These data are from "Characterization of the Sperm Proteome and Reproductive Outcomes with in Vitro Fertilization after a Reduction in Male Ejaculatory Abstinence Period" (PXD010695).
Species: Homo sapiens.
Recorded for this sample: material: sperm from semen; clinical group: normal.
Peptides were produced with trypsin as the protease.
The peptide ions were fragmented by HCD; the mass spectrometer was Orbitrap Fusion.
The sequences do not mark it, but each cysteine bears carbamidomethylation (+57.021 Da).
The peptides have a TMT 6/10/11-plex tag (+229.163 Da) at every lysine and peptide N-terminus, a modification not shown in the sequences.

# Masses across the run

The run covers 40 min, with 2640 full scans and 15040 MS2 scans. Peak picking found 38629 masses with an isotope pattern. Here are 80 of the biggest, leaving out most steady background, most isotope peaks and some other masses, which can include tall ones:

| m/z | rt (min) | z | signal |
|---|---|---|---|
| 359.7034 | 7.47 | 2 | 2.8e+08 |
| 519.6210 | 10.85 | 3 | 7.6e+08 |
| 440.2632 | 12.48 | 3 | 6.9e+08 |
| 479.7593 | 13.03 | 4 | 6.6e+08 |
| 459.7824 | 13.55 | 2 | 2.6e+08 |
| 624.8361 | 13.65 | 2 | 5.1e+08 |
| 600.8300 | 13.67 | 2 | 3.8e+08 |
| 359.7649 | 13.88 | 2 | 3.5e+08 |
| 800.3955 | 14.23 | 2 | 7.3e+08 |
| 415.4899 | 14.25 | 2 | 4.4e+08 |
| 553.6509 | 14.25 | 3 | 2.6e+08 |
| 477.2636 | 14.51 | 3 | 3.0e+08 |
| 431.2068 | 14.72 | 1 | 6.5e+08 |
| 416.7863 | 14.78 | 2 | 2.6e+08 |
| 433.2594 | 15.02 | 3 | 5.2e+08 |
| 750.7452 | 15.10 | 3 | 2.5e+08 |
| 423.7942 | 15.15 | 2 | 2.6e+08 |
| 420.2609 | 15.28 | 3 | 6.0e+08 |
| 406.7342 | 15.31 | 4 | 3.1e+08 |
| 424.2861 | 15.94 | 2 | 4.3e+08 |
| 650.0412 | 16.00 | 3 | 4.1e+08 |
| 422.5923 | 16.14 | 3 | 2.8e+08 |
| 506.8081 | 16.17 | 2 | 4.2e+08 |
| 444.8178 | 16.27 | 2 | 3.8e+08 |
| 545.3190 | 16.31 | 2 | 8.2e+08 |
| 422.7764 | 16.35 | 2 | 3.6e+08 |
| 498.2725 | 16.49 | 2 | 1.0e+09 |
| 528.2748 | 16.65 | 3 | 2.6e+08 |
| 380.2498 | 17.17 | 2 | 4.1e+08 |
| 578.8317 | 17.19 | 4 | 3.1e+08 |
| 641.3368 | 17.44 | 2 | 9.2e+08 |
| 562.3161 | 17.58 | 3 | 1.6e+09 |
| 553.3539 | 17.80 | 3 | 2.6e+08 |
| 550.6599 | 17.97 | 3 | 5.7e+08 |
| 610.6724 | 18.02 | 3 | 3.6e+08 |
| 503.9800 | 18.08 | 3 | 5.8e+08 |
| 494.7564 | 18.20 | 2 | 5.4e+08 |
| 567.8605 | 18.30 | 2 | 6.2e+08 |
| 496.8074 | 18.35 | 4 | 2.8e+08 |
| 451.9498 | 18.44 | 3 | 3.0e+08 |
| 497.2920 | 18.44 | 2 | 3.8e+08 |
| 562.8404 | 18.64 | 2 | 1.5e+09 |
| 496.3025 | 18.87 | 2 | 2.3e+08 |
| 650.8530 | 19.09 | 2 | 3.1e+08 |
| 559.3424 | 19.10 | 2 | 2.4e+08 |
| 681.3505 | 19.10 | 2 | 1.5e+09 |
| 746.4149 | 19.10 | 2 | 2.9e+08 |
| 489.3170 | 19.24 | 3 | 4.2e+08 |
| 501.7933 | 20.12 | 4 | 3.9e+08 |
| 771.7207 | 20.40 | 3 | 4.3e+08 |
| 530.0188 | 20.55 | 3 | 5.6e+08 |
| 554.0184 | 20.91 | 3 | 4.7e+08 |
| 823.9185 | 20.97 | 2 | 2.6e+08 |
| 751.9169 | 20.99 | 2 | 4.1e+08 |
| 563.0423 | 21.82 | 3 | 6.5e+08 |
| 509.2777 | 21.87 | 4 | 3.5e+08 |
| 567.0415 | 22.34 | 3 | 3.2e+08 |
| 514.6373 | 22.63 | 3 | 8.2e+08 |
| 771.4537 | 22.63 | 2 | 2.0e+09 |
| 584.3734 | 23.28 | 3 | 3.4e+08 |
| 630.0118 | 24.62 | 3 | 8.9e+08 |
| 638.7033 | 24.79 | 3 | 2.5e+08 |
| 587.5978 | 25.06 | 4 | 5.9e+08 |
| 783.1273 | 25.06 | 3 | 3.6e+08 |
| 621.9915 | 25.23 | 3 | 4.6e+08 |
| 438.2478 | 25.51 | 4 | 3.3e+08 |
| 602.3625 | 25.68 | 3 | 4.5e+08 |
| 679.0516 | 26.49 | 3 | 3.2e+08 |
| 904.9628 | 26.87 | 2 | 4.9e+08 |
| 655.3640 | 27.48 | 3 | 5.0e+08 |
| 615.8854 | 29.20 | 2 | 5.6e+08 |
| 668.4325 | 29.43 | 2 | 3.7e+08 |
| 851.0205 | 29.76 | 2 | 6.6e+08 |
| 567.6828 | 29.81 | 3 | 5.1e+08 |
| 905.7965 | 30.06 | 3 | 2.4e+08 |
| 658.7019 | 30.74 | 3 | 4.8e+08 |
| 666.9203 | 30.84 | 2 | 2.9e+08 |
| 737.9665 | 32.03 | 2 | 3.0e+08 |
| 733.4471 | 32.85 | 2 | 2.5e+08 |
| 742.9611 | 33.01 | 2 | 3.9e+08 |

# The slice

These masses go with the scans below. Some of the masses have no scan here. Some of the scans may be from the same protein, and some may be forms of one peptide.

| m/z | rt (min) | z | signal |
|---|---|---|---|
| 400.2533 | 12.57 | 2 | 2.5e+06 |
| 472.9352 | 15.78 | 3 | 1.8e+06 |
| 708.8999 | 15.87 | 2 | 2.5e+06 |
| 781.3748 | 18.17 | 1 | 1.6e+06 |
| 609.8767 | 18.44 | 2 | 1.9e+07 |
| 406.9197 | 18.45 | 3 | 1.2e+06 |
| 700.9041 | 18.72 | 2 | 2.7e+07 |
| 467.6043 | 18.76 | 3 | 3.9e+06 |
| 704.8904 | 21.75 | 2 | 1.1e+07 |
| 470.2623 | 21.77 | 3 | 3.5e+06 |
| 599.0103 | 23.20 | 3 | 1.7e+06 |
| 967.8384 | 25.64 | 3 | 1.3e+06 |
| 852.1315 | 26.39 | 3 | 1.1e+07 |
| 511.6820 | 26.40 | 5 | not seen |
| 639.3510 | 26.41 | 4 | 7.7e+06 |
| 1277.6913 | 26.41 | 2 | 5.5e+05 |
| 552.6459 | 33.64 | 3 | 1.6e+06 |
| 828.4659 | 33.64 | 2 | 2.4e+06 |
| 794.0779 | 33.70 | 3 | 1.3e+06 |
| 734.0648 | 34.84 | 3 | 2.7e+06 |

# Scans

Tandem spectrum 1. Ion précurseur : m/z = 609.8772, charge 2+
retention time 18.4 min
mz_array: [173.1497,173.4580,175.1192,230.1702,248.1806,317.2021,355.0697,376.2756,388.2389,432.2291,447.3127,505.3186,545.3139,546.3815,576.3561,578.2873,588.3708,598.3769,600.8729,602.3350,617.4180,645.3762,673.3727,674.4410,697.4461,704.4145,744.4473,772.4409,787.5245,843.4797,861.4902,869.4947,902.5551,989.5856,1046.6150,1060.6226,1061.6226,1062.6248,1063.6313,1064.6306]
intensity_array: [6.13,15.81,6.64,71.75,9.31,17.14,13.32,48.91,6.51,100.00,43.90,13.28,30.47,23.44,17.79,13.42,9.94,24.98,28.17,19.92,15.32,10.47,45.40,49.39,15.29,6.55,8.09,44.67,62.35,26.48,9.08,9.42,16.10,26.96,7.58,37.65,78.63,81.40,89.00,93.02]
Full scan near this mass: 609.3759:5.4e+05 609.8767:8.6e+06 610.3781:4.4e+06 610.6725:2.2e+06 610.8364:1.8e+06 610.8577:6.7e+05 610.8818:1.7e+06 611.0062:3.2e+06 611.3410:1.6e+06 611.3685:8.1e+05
Assigned peaks:
| m/z | ion |
|---|---|
| 376.28 | y1 |
| 447.31 | y2 |
| 546.38 | y3 |
| 617.42 | y4 |
| 674.44 | y5 |
| 787.52 | y6 |
| 902.56 | y7 |
| 317.20 | b1 |
| 432.23 | b2 |
| 545.31 | b3 |
| 602.34 | b4 |
| 673.37 | b5 |
| 772.44 | b6 |
| 843.48 | b7 |
| 645.38 | a5 |
| 744.45 | a6 |
| 600.87 | precursor-18(2+) |
| 230.17 | cleaved tag |
Leading candidate: SDLGAVAK (99%)
Probably co-isolated: SAPIVGDQEQAEK (3+, m/z 610.67): b2 388.24, y2 505.32, y3 576.36, b4 598.38, b5 697.45, y4 704.41, b7 869.49

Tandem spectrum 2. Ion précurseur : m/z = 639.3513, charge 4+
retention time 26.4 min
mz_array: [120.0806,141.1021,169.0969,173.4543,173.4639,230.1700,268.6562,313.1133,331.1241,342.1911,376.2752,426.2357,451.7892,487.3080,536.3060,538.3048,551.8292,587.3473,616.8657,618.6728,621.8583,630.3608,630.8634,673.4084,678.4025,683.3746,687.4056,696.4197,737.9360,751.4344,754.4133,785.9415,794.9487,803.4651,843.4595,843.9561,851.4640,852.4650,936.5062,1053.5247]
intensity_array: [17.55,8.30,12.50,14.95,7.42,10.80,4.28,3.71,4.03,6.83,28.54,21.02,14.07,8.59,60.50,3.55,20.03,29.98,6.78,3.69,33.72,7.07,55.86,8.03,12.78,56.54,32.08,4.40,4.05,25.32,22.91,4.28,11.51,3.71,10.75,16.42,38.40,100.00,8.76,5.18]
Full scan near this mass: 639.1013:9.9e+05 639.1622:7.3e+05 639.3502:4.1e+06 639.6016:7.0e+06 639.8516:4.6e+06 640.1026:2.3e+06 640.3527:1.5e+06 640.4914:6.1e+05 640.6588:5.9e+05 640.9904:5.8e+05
Assigned peaks:
| m/z | ion |
|---|---|
| 376.28 | y1 |
| 536.31 | y2 |
| 268.66 | y2(2+) |
| 683.37 | y3 |
| 342.19 | y3(2+) |
| 754.41 | y4 |
| 851.46 | y5 |
| 426.24 | y5(2+) |
| 1053.52 | y7 |
| 451.79 | b4(2+) |
| 487.31 | b5(2+) |
| 551.83 | b6(2+) |
| 587.35 | b7(2+) |
| 630.86 | b8(2+) |
| 687.41 | b9(2+) |
| 751.43 | b10(2+) |
| 794.95 | b11(2+) |
| 852.47 | b12(2+) |
| 936.51 | b14(2+) |
| 621.86 | b8-18(2+) |
| 678.40 | b9-18(2+) |
| 785.94 | b11-18(2+) |
| 843.46 | b12-18(2+) |
| 843.96 | b12-17(2+) |
| 141.10 | internal PA-28 |
| 169.10 | internal PA |
| 313.11 | internal QSD-18 |
| 331.12 | internal QSD |
| 120.08 | F immonium |
| 230.17 | cleaved tag |
Leading candidate: SLKDAEASLQSDPAFCK (99%)

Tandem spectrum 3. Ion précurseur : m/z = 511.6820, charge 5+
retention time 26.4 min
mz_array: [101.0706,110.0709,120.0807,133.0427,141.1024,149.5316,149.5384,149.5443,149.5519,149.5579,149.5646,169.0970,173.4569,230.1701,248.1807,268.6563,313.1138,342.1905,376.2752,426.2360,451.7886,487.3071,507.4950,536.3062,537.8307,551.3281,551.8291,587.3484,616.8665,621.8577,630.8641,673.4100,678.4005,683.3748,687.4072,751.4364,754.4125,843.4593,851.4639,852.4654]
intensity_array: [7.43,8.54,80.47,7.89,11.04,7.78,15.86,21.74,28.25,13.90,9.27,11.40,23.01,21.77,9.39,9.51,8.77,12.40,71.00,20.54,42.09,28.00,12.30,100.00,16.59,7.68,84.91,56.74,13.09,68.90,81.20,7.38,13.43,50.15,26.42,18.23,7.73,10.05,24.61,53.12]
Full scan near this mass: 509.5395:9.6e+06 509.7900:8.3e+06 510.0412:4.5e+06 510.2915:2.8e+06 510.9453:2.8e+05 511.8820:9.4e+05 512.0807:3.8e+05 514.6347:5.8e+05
Same neutral mass as scan 2, in a different charge state and at about the same time. Shared peaks include that scan's y1, y2, y2(2+), y3, y3(2+), y4, y5 and y5(2+).
Assigned peaks:
| m/z | ion |
|---|---|
| 376.28 | y1 |
| 536.31 | y2 |
| 268.66 | y2(2+) |
| 683.37 | y3 |
| 342.19 | y3(2+) |
| 754.41 | y4 |
| 851.46 | y5 |
| 426.24 | y5(2+) |
| 451.79 | b4(2+) |
| 487.31 | b5(2+) |
| 551.83 | b6(2+) |
| 587.35 | b7(2+) |
| 630.86 | b8(2+) |
| 687.41 | b9(2+) |
| 751.44 | b10(2+) |
| 852.47 | b12(2+) |
| 621.86 | b8-18(2+) |
| 678.40 | b9-18(2+) |
| 843.46 | b12-18(2+) |
| 141.10 | internal PA-28 |
| 169.10 | internal PA |
| 101.07 | Q immonium |
| 120.08 | F immonium |
| 133.04 | C(cam) immonium |
| 230.17 | cleaved tag |
Leading candidate: SLKDAEASLQSDPAFCK (99%)

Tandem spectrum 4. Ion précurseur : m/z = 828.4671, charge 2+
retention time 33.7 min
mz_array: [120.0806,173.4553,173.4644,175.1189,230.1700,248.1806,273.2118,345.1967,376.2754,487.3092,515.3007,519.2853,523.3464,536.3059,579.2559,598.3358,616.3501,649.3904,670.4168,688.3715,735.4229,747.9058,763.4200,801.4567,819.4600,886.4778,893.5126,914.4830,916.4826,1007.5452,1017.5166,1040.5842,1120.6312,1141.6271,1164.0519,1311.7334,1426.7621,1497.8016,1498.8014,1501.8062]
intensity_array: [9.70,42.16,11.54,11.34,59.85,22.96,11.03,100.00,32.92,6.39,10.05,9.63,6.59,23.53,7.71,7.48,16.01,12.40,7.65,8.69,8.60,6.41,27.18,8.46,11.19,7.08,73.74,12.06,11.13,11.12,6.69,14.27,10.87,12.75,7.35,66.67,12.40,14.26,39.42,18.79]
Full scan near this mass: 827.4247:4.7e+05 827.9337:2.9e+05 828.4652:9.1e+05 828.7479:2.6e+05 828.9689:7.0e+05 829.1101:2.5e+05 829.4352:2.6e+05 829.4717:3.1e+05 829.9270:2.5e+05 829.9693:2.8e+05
Assigned peaks:
| m/z | ion |
|---|---|
| 376.28 | y1 |
| 536.31 | y2 |
| 649.39 | y3 |
| 893.51 | y5 |
| 1040.58 | y6 |
| 1141.63 | y7 |
| 1311.73 | y9 |
| 345.20 | b1 |
| 515.30 | b3 |
| 616.35 | b4 |
| 763.42 | b5 |
| 1007.55 | b7 |
| 1120.63 | b8 |
| 519.29 | y2-17 |
| 598.34 | b4-18 |
| 487.31 | a3 |
| 735.42 | a5 |
| 819.46 | precursor-18(2+) |
| 120.08 | F immonium |
| 230.17 | cleaved tag |
Leading candidate: N(deam)GLTFPFICK (99%)

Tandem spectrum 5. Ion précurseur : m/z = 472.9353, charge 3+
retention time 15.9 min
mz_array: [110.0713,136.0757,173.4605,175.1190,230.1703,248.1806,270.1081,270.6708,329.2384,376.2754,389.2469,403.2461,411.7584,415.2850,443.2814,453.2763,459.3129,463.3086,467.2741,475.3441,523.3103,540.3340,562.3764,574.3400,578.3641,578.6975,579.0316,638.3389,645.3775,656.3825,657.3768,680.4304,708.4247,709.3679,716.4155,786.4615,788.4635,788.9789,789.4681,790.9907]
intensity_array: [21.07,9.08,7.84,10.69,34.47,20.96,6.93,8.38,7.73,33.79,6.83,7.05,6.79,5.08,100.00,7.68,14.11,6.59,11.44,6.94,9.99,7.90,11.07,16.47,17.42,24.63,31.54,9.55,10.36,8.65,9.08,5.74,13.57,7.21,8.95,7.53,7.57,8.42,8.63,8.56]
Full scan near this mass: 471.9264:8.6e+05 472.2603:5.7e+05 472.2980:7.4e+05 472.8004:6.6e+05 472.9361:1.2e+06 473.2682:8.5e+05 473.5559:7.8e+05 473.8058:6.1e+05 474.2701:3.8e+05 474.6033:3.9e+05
Assigned peaks:
| m/z | ion |
|---|---|
| 376.28 | y1 |
| 523.31 | y2 |
| 638.34 | y3 |
| 709.37 | y4 |
| 329.24 | b1 |
| 443.28 | b2 |
| 540.33 | b3 |
| 708.42 | b5 |
| 459.31 | y2-64 |
| 574.34 | y3-64 |
| 645.38 | y4-64 |
| 716.42 | y5-64 |
| 415.29 | a2 |
| 680.43 | a5 |
| 230.17 | cleaved tag |
Leading candidate: VNPPAADM(ox)K (99%)

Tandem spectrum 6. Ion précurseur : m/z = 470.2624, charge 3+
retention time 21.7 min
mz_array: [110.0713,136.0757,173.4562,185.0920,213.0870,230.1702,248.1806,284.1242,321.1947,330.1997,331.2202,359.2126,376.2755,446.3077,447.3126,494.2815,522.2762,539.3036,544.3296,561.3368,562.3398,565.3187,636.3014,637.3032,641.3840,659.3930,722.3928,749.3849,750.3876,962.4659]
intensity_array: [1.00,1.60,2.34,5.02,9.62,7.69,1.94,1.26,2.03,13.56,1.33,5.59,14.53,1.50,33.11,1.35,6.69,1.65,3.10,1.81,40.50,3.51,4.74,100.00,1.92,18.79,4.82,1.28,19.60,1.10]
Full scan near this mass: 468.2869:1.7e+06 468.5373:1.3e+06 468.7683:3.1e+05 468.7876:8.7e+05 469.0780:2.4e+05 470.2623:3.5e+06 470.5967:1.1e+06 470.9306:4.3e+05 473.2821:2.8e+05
Assigned peaks:
| m/z | ion |
|---|---|
| 376.28 | y1 |
| 447.31 | y2 |
| 562.34 | y3 |
| 659.39 | y4 |
| 330.20 | y4(2+) |
| 359.21 | b1 |
| 522.28 | b2 |
| 637.30 | b3 |
| 750.39 | b4 |
| 962.47 | b6 |
| 544.33 | y3-18 |
| 641.38 | y4-18 |
| 321.19 | y4-18(2+) |
| 331.22 | a1 |
| 494.28 | a2 |
| 722.39 | a4 |
| 185.09 | internal PD-28 |
| 213.09 | internal PD |
| 284.12 | internal PDA |
| 136.08 | Y immonium |
| 230.17 | cleaved tag |
Leading candidate: EYDLPDAK (99%)

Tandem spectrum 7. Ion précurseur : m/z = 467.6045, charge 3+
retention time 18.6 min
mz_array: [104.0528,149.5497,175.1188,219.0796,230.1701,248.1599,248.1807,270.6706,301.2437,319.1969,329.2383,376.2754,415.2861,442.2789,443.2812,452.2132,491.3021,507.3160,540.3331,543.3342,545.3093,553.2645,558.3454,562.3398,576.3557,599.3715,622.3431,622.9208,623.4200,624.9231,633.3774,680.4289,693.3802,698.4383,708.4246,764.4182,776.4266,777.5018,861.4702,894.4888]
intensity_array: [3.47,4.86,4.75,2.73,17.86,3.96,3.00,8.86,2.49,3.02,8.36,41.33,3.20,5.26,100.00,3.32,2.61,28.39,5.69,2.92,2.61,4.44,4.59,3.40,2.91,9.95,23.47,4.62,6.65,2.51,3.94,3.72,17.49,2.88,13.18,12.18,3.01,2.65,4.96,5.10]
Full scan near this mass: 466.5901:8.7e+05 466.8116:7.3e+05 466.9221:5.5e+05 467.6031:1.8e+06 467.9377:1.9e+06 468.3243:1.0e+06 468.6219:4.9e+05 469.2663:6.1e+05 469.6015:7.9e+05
Compared with scan 5, this peptide measures about 15.99 Da lighter. The peaks in common include that scan's b1, b2, b3, b5 and y1. Moved by the same mass: that scan's y2 to 507.32, y3 to 622.34, y4 to 693.38.
Assigned peaks:
| m/z | ion |
|---|---|
| 376.28 | y1 |
| 507.32 | y2 |
| 622.34 | y3 |
| 693.38 | y4 |
| 764.42 | y5 |
| 861.47 | y6 |
| 329.24 | b1 |
| 443.28 | b2 |
| 540.33 | b3 |
| 708.42 | b5 |
| 894.49 | b7 |
| 301.24 | a1 |
| 415.29 | a2 |
| 680.43 | a5 |
| 452.21 | internal PPAAD |
| 104.05 | M immonium |
| 230.17 | cleaved tag |
Leading candidate: VNPPAADMK (99%)

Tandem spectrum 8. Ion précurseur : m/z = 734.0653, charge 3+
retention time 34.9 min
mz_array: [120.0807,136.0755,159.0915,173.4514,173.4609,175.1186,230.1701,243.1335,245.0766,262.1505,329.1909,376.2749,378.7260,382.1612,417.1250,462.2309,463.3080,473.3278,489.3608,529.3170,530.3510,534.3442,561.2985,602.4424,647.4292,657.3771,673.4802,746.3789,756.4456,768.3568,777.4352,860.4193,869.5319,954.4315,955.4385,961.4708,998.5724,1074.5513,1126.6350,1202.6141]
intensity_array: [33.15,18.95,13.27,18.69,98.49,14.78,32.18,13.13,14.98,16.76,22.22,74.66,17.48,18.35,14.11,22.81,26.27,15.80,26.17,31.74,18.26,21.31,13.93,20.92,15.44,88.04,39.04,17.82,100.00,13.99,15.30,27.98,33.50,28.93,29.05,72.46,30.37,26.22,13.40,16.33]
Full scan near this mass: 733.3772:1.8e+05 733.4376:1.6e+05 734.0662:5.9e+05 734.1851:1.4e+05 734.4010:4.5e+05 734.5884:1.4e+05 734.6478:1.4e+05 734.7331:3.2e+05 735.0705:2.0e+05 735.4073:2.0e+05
Assigned peaks:
| m/z | ion |
|---|---|
| 175.12 | y1 |
| 262.15 | y2 |
| 462.23 | y4 |
| 561.30 | y5 |
| 746.38 | y7 |
| 860.42 | y8 |
| 961.47 | y9 |
| 1074.55 | y10 |
| 1202.61 | y11 |
| 529.32 | b3 |
| 657.38 | b4 |
| 756.45 | b5 |
| 869.53 | b6 |
| 998.57 | b7 |
| 1126.64 | b8 |
| 243.13 | internal LE |
| 230.17 | cleaved tag |
Leading candidate: EAVQVLEQLTNNAVAESR (99%)

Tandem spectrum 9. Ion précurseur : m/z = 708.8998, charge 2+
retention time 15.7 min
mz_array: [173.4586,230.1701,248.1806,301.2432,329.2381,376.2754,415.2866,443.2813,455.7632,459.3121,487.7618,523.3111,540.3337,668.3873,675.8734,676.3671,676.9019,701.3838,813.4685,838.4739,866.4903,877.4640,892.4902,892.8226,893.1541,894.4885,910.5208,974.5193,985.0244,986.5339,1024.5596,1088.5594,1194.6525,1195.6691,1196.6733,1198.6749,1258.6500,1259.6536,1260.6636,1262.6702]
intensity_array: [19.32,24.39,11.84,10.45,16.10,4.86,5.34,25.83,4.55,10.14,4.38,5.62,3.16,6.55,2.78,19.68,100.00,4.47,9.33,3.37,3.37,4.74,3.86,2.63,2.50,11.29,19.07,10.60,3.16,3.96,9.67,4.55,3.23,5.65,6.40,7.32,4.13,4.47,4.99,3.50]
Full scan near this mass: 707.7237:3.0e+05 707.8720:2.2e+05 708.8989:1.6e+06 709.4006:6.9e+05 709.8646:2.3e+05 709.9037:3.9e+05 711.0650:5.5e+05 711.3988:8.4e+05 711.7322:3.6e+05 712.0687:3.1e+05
Same neutral mass as scan 5, in a different charge state and at about the same time. Shared peaks include scan 5's b1, b2, b3, y1 and y2.
Assigned peaks:
| m/z | ion |
|---|---|
| 376.28 | y1 |
| 523.31 | y2 |
| 877.46 | y6 |
| 974.52 | y7 |
| 487.76 | y7(2+) |
| 1088.56 | y8 |
| 329.24 | b1 |
| 443.28 | b2 |
| 540.33 | b3 |
| 894.49 | b7 |
| 459.31 | y2-64 |
| 813.47 | y6-64 |
| 910.52 | y7-64 |
| 455.76 | y7-64(2+) |
| 1024.56 | y8-64 |
| 301.24 | a1 |
| 415.29 | a2 |
| 866.49 | a7 |
| 676.90 | precursor-64(2+) |
| 230.17 | cleaved tag |
Leading candidate: VNPPAADM(ox)K (99%)

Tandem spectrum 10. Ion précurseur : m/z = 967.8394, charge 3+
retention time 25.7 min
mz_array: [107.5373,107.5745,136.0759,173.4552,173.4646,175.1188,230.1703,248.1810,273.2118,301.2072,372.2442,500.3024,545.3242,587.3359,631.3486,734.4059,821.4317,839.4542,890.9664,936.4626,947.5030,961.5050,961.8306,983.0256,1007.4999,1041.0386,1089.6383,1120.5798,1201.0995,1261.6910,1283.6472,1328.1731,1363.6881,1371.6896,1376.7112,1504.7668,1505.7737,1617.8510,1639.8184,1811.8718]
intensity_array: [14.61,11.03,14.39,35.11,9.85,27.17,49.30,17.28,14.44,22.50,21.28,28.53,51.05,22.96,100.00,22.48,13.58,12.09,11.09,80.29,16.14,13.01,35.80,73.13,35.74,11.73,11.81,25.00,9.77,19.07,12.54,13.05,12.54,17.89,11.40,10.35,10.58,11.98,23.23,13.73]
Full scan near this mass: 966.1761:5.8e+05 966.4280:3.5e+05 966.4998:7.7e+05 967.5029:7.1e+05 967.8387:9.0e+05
Assigned peaks:
| m/z | ion |
|---|---|
| 175.12 | y1 |
| 1089.64 | y7 |
| 545.32 | y7(2+) |
| 1261.69 | y9 |
| 631.35 | y9(2+) |
| 1376.71 | y10 |
| 1504.77 | y11 |
| 1617.85 | y12 |
| 890.97 | y13(2+) |
| 947.50 | y14(2+) |
| 983.03 | y15(2+) |
| 1201.10 | y19(2+) |
| 301.21 | b1 |
| 372.24 | b2 |
| 500.30 | b3 |
| 587.34 | b4 |
| 734.41 | b5 |
| 821.43 | b6 |
| 936.46 | b7 |
| 1007.50 | b8 |
| 1120.58 | b9 |
| 1283.65 | b10 |
| 1639.82 | b13 |
| 1811.87 | b15 |
| 1328.17 | b20(2+) |
| 1363.69 | b21(2+) |
| 273.21 | a1 |
| 961.51 | precursor-18(3+) |
| 961.83 | precursor-17(3+) |
| 136.08 | Y immonium |
| 230.17 | cleaved tag |
| 1505.77 | y11 13C |
Leading candidate: AAQSFSN(deam)ALYLQDGDKNCLVAR isolated at M+1 (90%)

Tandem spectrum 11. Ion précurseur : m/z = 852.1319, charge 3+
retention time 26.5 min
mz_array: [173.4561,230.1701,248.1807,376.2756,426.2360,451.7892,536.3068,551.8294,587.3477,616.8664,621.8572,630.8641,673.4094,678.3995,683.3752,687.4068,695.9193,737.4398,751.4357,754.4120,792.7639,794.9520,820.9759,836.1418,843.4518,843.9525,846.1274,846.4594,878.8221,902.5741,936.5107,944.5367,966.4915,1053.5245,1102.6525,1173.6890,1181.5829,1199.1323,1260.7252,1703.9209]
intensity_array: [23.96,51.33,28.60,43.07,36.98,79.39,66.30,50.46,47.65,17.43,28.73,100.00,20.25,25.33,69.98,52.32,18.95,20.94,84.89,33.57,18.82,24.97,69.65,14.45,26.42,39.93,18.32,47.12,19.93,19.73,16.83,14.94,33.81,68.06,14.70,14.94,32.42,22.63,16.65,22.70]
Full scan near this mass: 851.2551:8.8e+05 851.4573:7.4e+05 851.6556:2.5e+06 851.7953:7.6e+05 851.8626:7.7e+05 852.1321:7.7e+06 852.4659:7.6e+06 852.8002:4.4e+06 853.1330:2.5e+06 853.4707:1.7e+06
Same neutral mass as scan 3, at another charge and at about the same time. The peaks in common include scan 3's b8(2+), b9(2+), b10(2+), y1, y2, y3, y4 and y5(2+).
Assigned peaks:
| m/z | ion |
|---|---|
| 376.28 | y1 |
| 536.31 | y2 |
| 683.38 | y3 |
| 754.41 | y4 |
| 426.24 | y5(2+) |
| 966.49 | y6 |
| 1053.52 | y7 |
| 1181.58 | y8 |
| 902.57 | b4 |
| 451.79 | b4(2+) |
| 1102.65 | b6 |
| 551.83 | b6(2+) |
| 1173.69 | b7 |
| 587.35 | b7(2+) |
| 1260.73 | b8 |
| 630.86 | b8(2+) |
| 687.41 | b9(2+) |
| 751.44 | b10(2+) |
| 794.95 | b11(2+) |
| 1703.92 | b12 |
| 936.51 | b14(2+) |
| 621.86 | b8-18(2+) |
| 678.40 | b9-18(2+) |
| 843.45 | b12-18(2+) |
| 843.95 | b12-17(2+) |
| 846.13 | precursor-18(3+) |
| 846.46 | precursor-17(3+) |
| 230.17 | cleaved tag |
Leading candidate: SLKDAEASLQSDPAFCK (99%)

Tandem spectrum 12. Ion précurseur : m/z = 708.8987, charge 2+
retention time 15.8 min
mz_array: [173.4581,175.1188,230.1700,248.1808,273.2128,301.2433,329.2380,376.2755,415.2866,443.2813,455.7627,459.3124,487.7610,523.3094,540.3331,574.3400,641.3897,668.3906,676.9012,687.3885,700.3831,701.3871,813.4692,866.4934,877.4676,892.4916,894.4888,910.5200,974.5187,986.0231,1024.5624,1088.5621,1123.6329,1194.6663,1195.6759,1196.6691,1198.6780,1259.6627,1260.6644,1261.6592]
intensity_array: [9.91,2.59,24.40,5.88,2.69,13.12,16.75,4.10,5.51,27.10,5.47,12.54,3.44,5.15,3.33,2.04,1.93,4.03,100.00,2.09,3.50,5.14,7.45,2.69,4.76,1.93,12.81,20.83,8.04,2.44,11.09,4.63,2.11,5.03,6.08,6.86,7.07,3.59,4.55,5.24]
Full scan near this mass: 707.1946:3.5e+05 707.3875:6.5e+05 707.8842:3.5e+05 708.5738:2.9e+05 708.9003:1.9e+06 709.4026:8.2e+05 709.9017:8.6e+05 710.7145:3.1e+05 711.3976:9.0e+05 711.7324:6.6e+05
The same neutral mass as scan 5, at another charge and at about the same time. The peaks in common include scan 5's b1, b2, b3, y1 and y2.
Assigned peaks:
| m/z | ion |
|---|---|
| 376.28 | y1 |
| 523.31 | y2 |
| 877.47 | y6 |
| 974.52 | y7 |
| 487.76 | y7(2+) |
| 1088.56 | y8 |
| 329.24 | b1 |
| 443.28 | b2 |
| 540.33 | b3 |
| 894.49 | b7 |
| 459.31 | y2-64 |
| 574.34 | y3-64 |
| 813.47 | y6-64 |
| 910.52 | y7-64 |
| 455.76 | y7-64(2+) |
| 1024.56 | y8-64 |
| 301.24 | a1 |
| 415.29 | a2 |
| 866.49 | a7 |
| 676.90 | precursor-64(2+) |
| 700.38 | precursor-17(2+) |
| 230.17 | cleaved tag |
Leading candidate: VNPPAADM(ox)K (99%)

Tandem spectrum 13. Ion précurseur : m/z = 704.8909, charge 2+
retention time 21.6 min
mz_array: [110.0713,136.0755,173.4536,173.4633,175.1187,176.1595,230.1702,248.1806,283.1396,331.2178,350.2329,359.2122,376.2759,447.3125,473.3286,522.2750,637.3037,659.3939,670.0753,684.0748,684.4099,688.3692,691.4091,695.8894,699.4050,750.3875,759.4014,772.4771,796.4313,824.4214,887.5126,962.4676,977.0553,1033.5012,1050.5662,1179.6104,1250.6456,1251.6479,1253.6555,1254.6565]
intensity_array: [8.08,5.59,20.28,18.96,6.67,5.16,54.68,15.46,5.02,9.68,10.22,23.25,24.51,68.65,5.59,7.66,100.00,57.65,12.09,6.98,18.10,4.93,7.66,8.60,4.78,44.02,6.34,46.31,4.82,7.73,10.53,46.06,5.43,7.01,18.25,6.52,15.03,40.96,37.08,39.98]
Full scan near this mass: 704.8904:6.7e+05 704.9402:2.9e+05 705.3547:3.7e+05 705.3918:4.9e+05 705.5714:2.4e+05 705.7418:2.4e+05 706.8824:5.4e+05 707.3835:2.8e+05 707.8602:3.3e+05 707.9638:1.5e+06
Same neutral mass as scan 6, in a different charge state and at about the same time. Shared peaks include that scan's b1, b2, b3, b4, b6, y1, y2 and y4.
Assigned peaks:
| m/z | ion |
|---|---|
| 376.28 | y1 |
| 447.31 | y2 |
| 659.39 | y4 |
| 772.48 | y5 |
| 1050.57 | y7 |
| 359.21 | b1 |
| 522.28 | b2 |
| 637.30 | b3 |
| 750.39 | b4 |
| 962.47 | b6 |
| 1033.50 | b7 |
| 331.22 | a1 |
| 695.89 | precursor-18(2+) |
| 136.08 | Y immonium |
| 230.17 | cleaved tag |
Leading candidate: EYDLPDAK (99%)

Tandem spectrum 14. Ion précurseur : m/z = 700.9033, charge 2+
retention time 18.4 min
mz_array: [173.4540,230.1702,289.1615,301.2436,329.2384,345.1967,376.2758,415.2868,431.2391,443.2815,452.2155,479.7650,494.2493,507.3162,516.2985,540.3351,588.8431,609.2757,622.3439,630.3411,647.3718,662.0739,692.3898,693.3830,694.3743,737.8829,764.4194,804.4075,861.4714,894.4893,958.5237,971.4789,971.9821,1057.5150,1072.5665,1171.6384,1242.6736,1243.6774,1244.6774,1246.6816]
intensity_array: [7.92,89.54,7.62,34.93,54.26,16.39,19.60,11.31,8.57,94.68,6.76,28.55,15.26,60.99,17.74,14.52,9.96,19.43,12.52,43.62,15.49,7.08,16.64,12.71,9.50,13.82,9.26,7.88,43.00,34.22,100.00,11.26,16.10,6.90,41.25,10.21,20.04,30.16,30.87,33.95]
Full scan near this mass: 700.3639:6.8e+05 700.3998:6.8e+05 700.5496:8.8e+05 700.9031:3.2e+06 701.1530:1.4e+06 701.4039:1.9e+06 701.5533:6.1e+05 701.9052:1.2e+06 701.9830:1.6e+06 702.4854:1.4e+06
Same neutral mass as scan 7, at another charge and at about the same time. The peaks in common include that scan's b3, b7, y1, y2, y3, y4, y5 and y6.
Assigned peaks:
| m/z | ion |
|---|---|
| 376.28 | y1 |
| 507.32 | y2 |
| 622.34 | y3 |
| 693.38 | y4 |
| 764.42 | y5 |
| 861.47 | y6 |
| 431.24 | y6(2+) |
| 958.52 | y7 |
| 479.77 | y7(2+) |
| 1072.57 | y8 |
| 329.24 | b1 |
| 443.28 | b2 |
| 540.34 | b3 |
| 894.49 | b7 |
| 301.24 | a1 |
| 415.29 | a2 |
| 692.39 | precursor-17(2+) |
| 452.22 | internal PPAAD |
| 230.17 | cleaved tag |
Leading candidate: VNPPAADMK (99%)

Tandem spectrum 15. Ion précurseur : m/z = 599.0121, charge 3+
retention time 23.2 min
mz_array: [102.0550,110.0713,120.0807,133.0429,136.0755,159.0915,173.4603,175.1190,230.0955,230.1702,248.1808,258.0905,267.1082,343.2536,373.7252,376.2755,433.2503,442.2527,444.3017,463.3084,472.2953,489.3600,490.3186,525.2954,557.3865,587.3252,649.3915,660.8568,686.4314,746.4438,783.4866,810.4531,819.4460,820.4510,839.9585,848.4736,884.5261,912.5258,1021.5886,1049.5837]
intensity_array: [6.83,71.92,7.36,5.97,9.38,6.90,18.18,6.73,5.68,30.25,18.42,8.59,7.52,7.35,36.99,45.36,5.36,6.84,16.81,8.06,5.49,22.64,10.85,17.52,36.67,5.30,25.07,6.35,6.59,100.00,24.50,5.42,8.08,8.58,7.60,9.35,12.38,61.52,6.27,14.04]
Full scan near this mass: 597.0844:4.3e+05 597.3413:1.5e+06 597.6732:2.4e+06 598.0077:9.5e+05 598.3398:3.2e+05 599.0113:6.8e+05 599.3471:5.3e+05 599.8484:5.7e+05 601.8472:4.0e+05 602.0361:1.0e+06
Assigned peaks:
| m/z | ion |
|---|---|
| 376.28 | y1 |
| 489.36 | y2 |
| 649.39 | y3 |
| 746.44 | y4 |
| 373.73 | y4(2+) |
| 442.25 | y5(2+) |
| 343.25 | b1 |
| 444.30 | b2 |
| 557.39 | b3 |
| 783.49 | b5 |
| 912.53 | b6 |
| 1049.58 | b7 |
| 525.30 | b7(2+) |
| 884.53 | a6 |
| 1021.59 | a7 |
| 230.10 | internal PC-28 |
| 258.09 | internal PC |
| 267.11 | internal EH |
| 102.06 | E immonium |
| 110.07 | H immonium |
| 133.04 | C(cam) immonium |
| 230.17 | cleaved tag |
Leading candidate: LTLPEEHPCLK (99%)

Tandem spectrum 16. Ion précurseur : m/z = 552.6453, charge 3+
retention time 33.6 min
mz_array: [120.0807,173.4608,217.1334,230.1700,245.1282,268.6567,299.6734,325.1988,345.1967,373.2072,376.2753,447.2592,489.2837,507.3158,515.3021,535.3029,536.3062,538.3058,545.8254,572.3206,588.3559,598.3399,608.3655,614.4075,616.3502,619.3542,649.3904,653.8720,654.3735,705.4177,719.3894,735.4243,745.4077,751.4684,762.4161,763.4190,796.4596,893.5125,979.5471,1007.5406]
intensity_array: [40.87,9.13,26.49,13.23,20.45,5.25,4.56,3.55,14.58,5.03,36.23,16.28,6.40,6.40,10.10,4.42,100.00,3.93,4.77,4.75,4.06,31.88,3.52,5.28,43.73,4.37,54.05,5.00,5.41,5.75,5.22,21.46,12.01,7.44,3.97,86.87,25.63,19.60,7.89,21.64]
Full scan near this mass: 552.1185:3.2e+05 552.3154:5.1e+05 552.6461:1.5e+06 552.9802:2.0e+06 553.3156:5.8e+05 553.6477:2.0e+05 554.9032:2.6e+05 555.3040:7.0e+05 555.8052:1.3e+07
Same neutral mass as scan 4, in a different charge state and at about the same time. The peaks in common include scan 4's b3, b4, b5, b7, y1, y2, y3 and y5.
Assigned peaks:
| m/z | ion |
|---|---|
| 376.28 | y1 |
| 536.31 | y2 |
| 268.66 | y2(2+) |
| 649.39 | y3 |
| 325.20 | y3(2+) |
| 796.46 | y4 |
| 893.51 | y5 |
| 447.26 | y5(2+) |
| 345.20 | b1 |
| 515.30 | b3 |
| 616.35 | b4 |
| 763.42 | b5 |
| 1007.54 | b7 |
| 598.34 | b4-18 |
| 745.41 | b5-18 |
| 588.36 | a4 |
| 735.42 | a5 |
| 979.55 | a7 |
| 217.13 | internal FP-28 |
| 245.13 | internal FP |
| 120.08 | F immonium |
| 230.17 | cleaved tag |
Leading candidate: N(deam)GLTFPFICK (99%)

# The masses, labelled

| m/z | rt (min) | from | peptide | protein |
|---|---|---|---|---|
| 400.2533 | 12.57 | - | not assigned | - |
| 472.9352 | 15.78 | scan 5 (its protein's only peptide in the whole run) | VNPPAADM(ox)K | GLIPR1L1 (rests on one peptide) |
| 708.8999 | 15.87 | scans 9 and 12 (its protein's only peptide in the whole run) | VNPPAADM(ox)K | GLIPR1L1 (rests on one peptide) |
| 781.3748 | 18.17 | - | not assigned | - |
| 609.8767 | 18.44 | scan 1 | SDLGAVAK | ODAD4 |
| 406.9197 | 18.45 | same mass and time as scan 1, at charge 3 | SDLGAVAK | ODAD4 |
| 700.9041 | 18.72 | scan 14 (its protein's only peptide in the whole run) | VNPPAADMK | GLIPR1L1 (rests on one peptide) |
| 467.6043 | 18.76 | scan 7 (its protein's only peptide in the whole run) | VNPPAADMK | GLIPR1L1 (rests on one peptide) |
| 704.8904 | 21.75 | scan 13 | EYDLPDAK | ODAD4 |
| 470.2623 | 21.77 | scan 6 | EYDLPDAK | ODAD4 |
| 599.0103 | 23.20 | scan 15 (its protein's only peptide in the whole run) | LTLPEEHPCLK | CELSR2 (rests on one peptide) |
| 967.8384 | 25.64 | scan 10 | AAQSFSN(deam)ALYLQDGDKNCLVAR isolated at M+1 | ODAD4 |
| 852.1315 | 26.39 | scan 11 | SLKDAEASLQSDPAFCK | ODAD4 |
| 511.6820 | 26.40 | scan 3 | SLKDAEASLQSDPAFCK | ODAD4 |
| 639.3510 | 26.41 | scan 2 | SLKDAEASLQSDPAFCK | ODAD4 |
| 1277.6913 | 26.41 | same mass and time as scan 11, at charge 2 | SLKDAEASLQSDPAFCK | ODAD4 |
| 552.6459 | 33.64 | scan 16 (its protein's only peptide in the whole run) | N(deam)GLTFPFICK | ITPK1 (rests on one peptide) |
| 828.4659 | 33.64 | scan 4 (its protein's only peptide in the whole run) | N(deam)GLTFPFICK | ITPK1 (rests on one peptide) |
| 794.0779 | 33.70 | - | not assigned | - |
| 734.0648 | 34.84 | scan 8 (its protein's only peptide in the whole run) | EAVQVLEQLTNNAVAESR | IFT122 (rests on one peptide) |

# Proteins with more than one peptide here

- Scans 1, 2, 3, 6, 10, 11 and 13: 4 peptides of Outer dynein arm-docking complex subunit 4 (ODAD4, Q96NG3). These scans cover residues 32-53, 66-82, 352-359 and 576-583 of its 672 residues.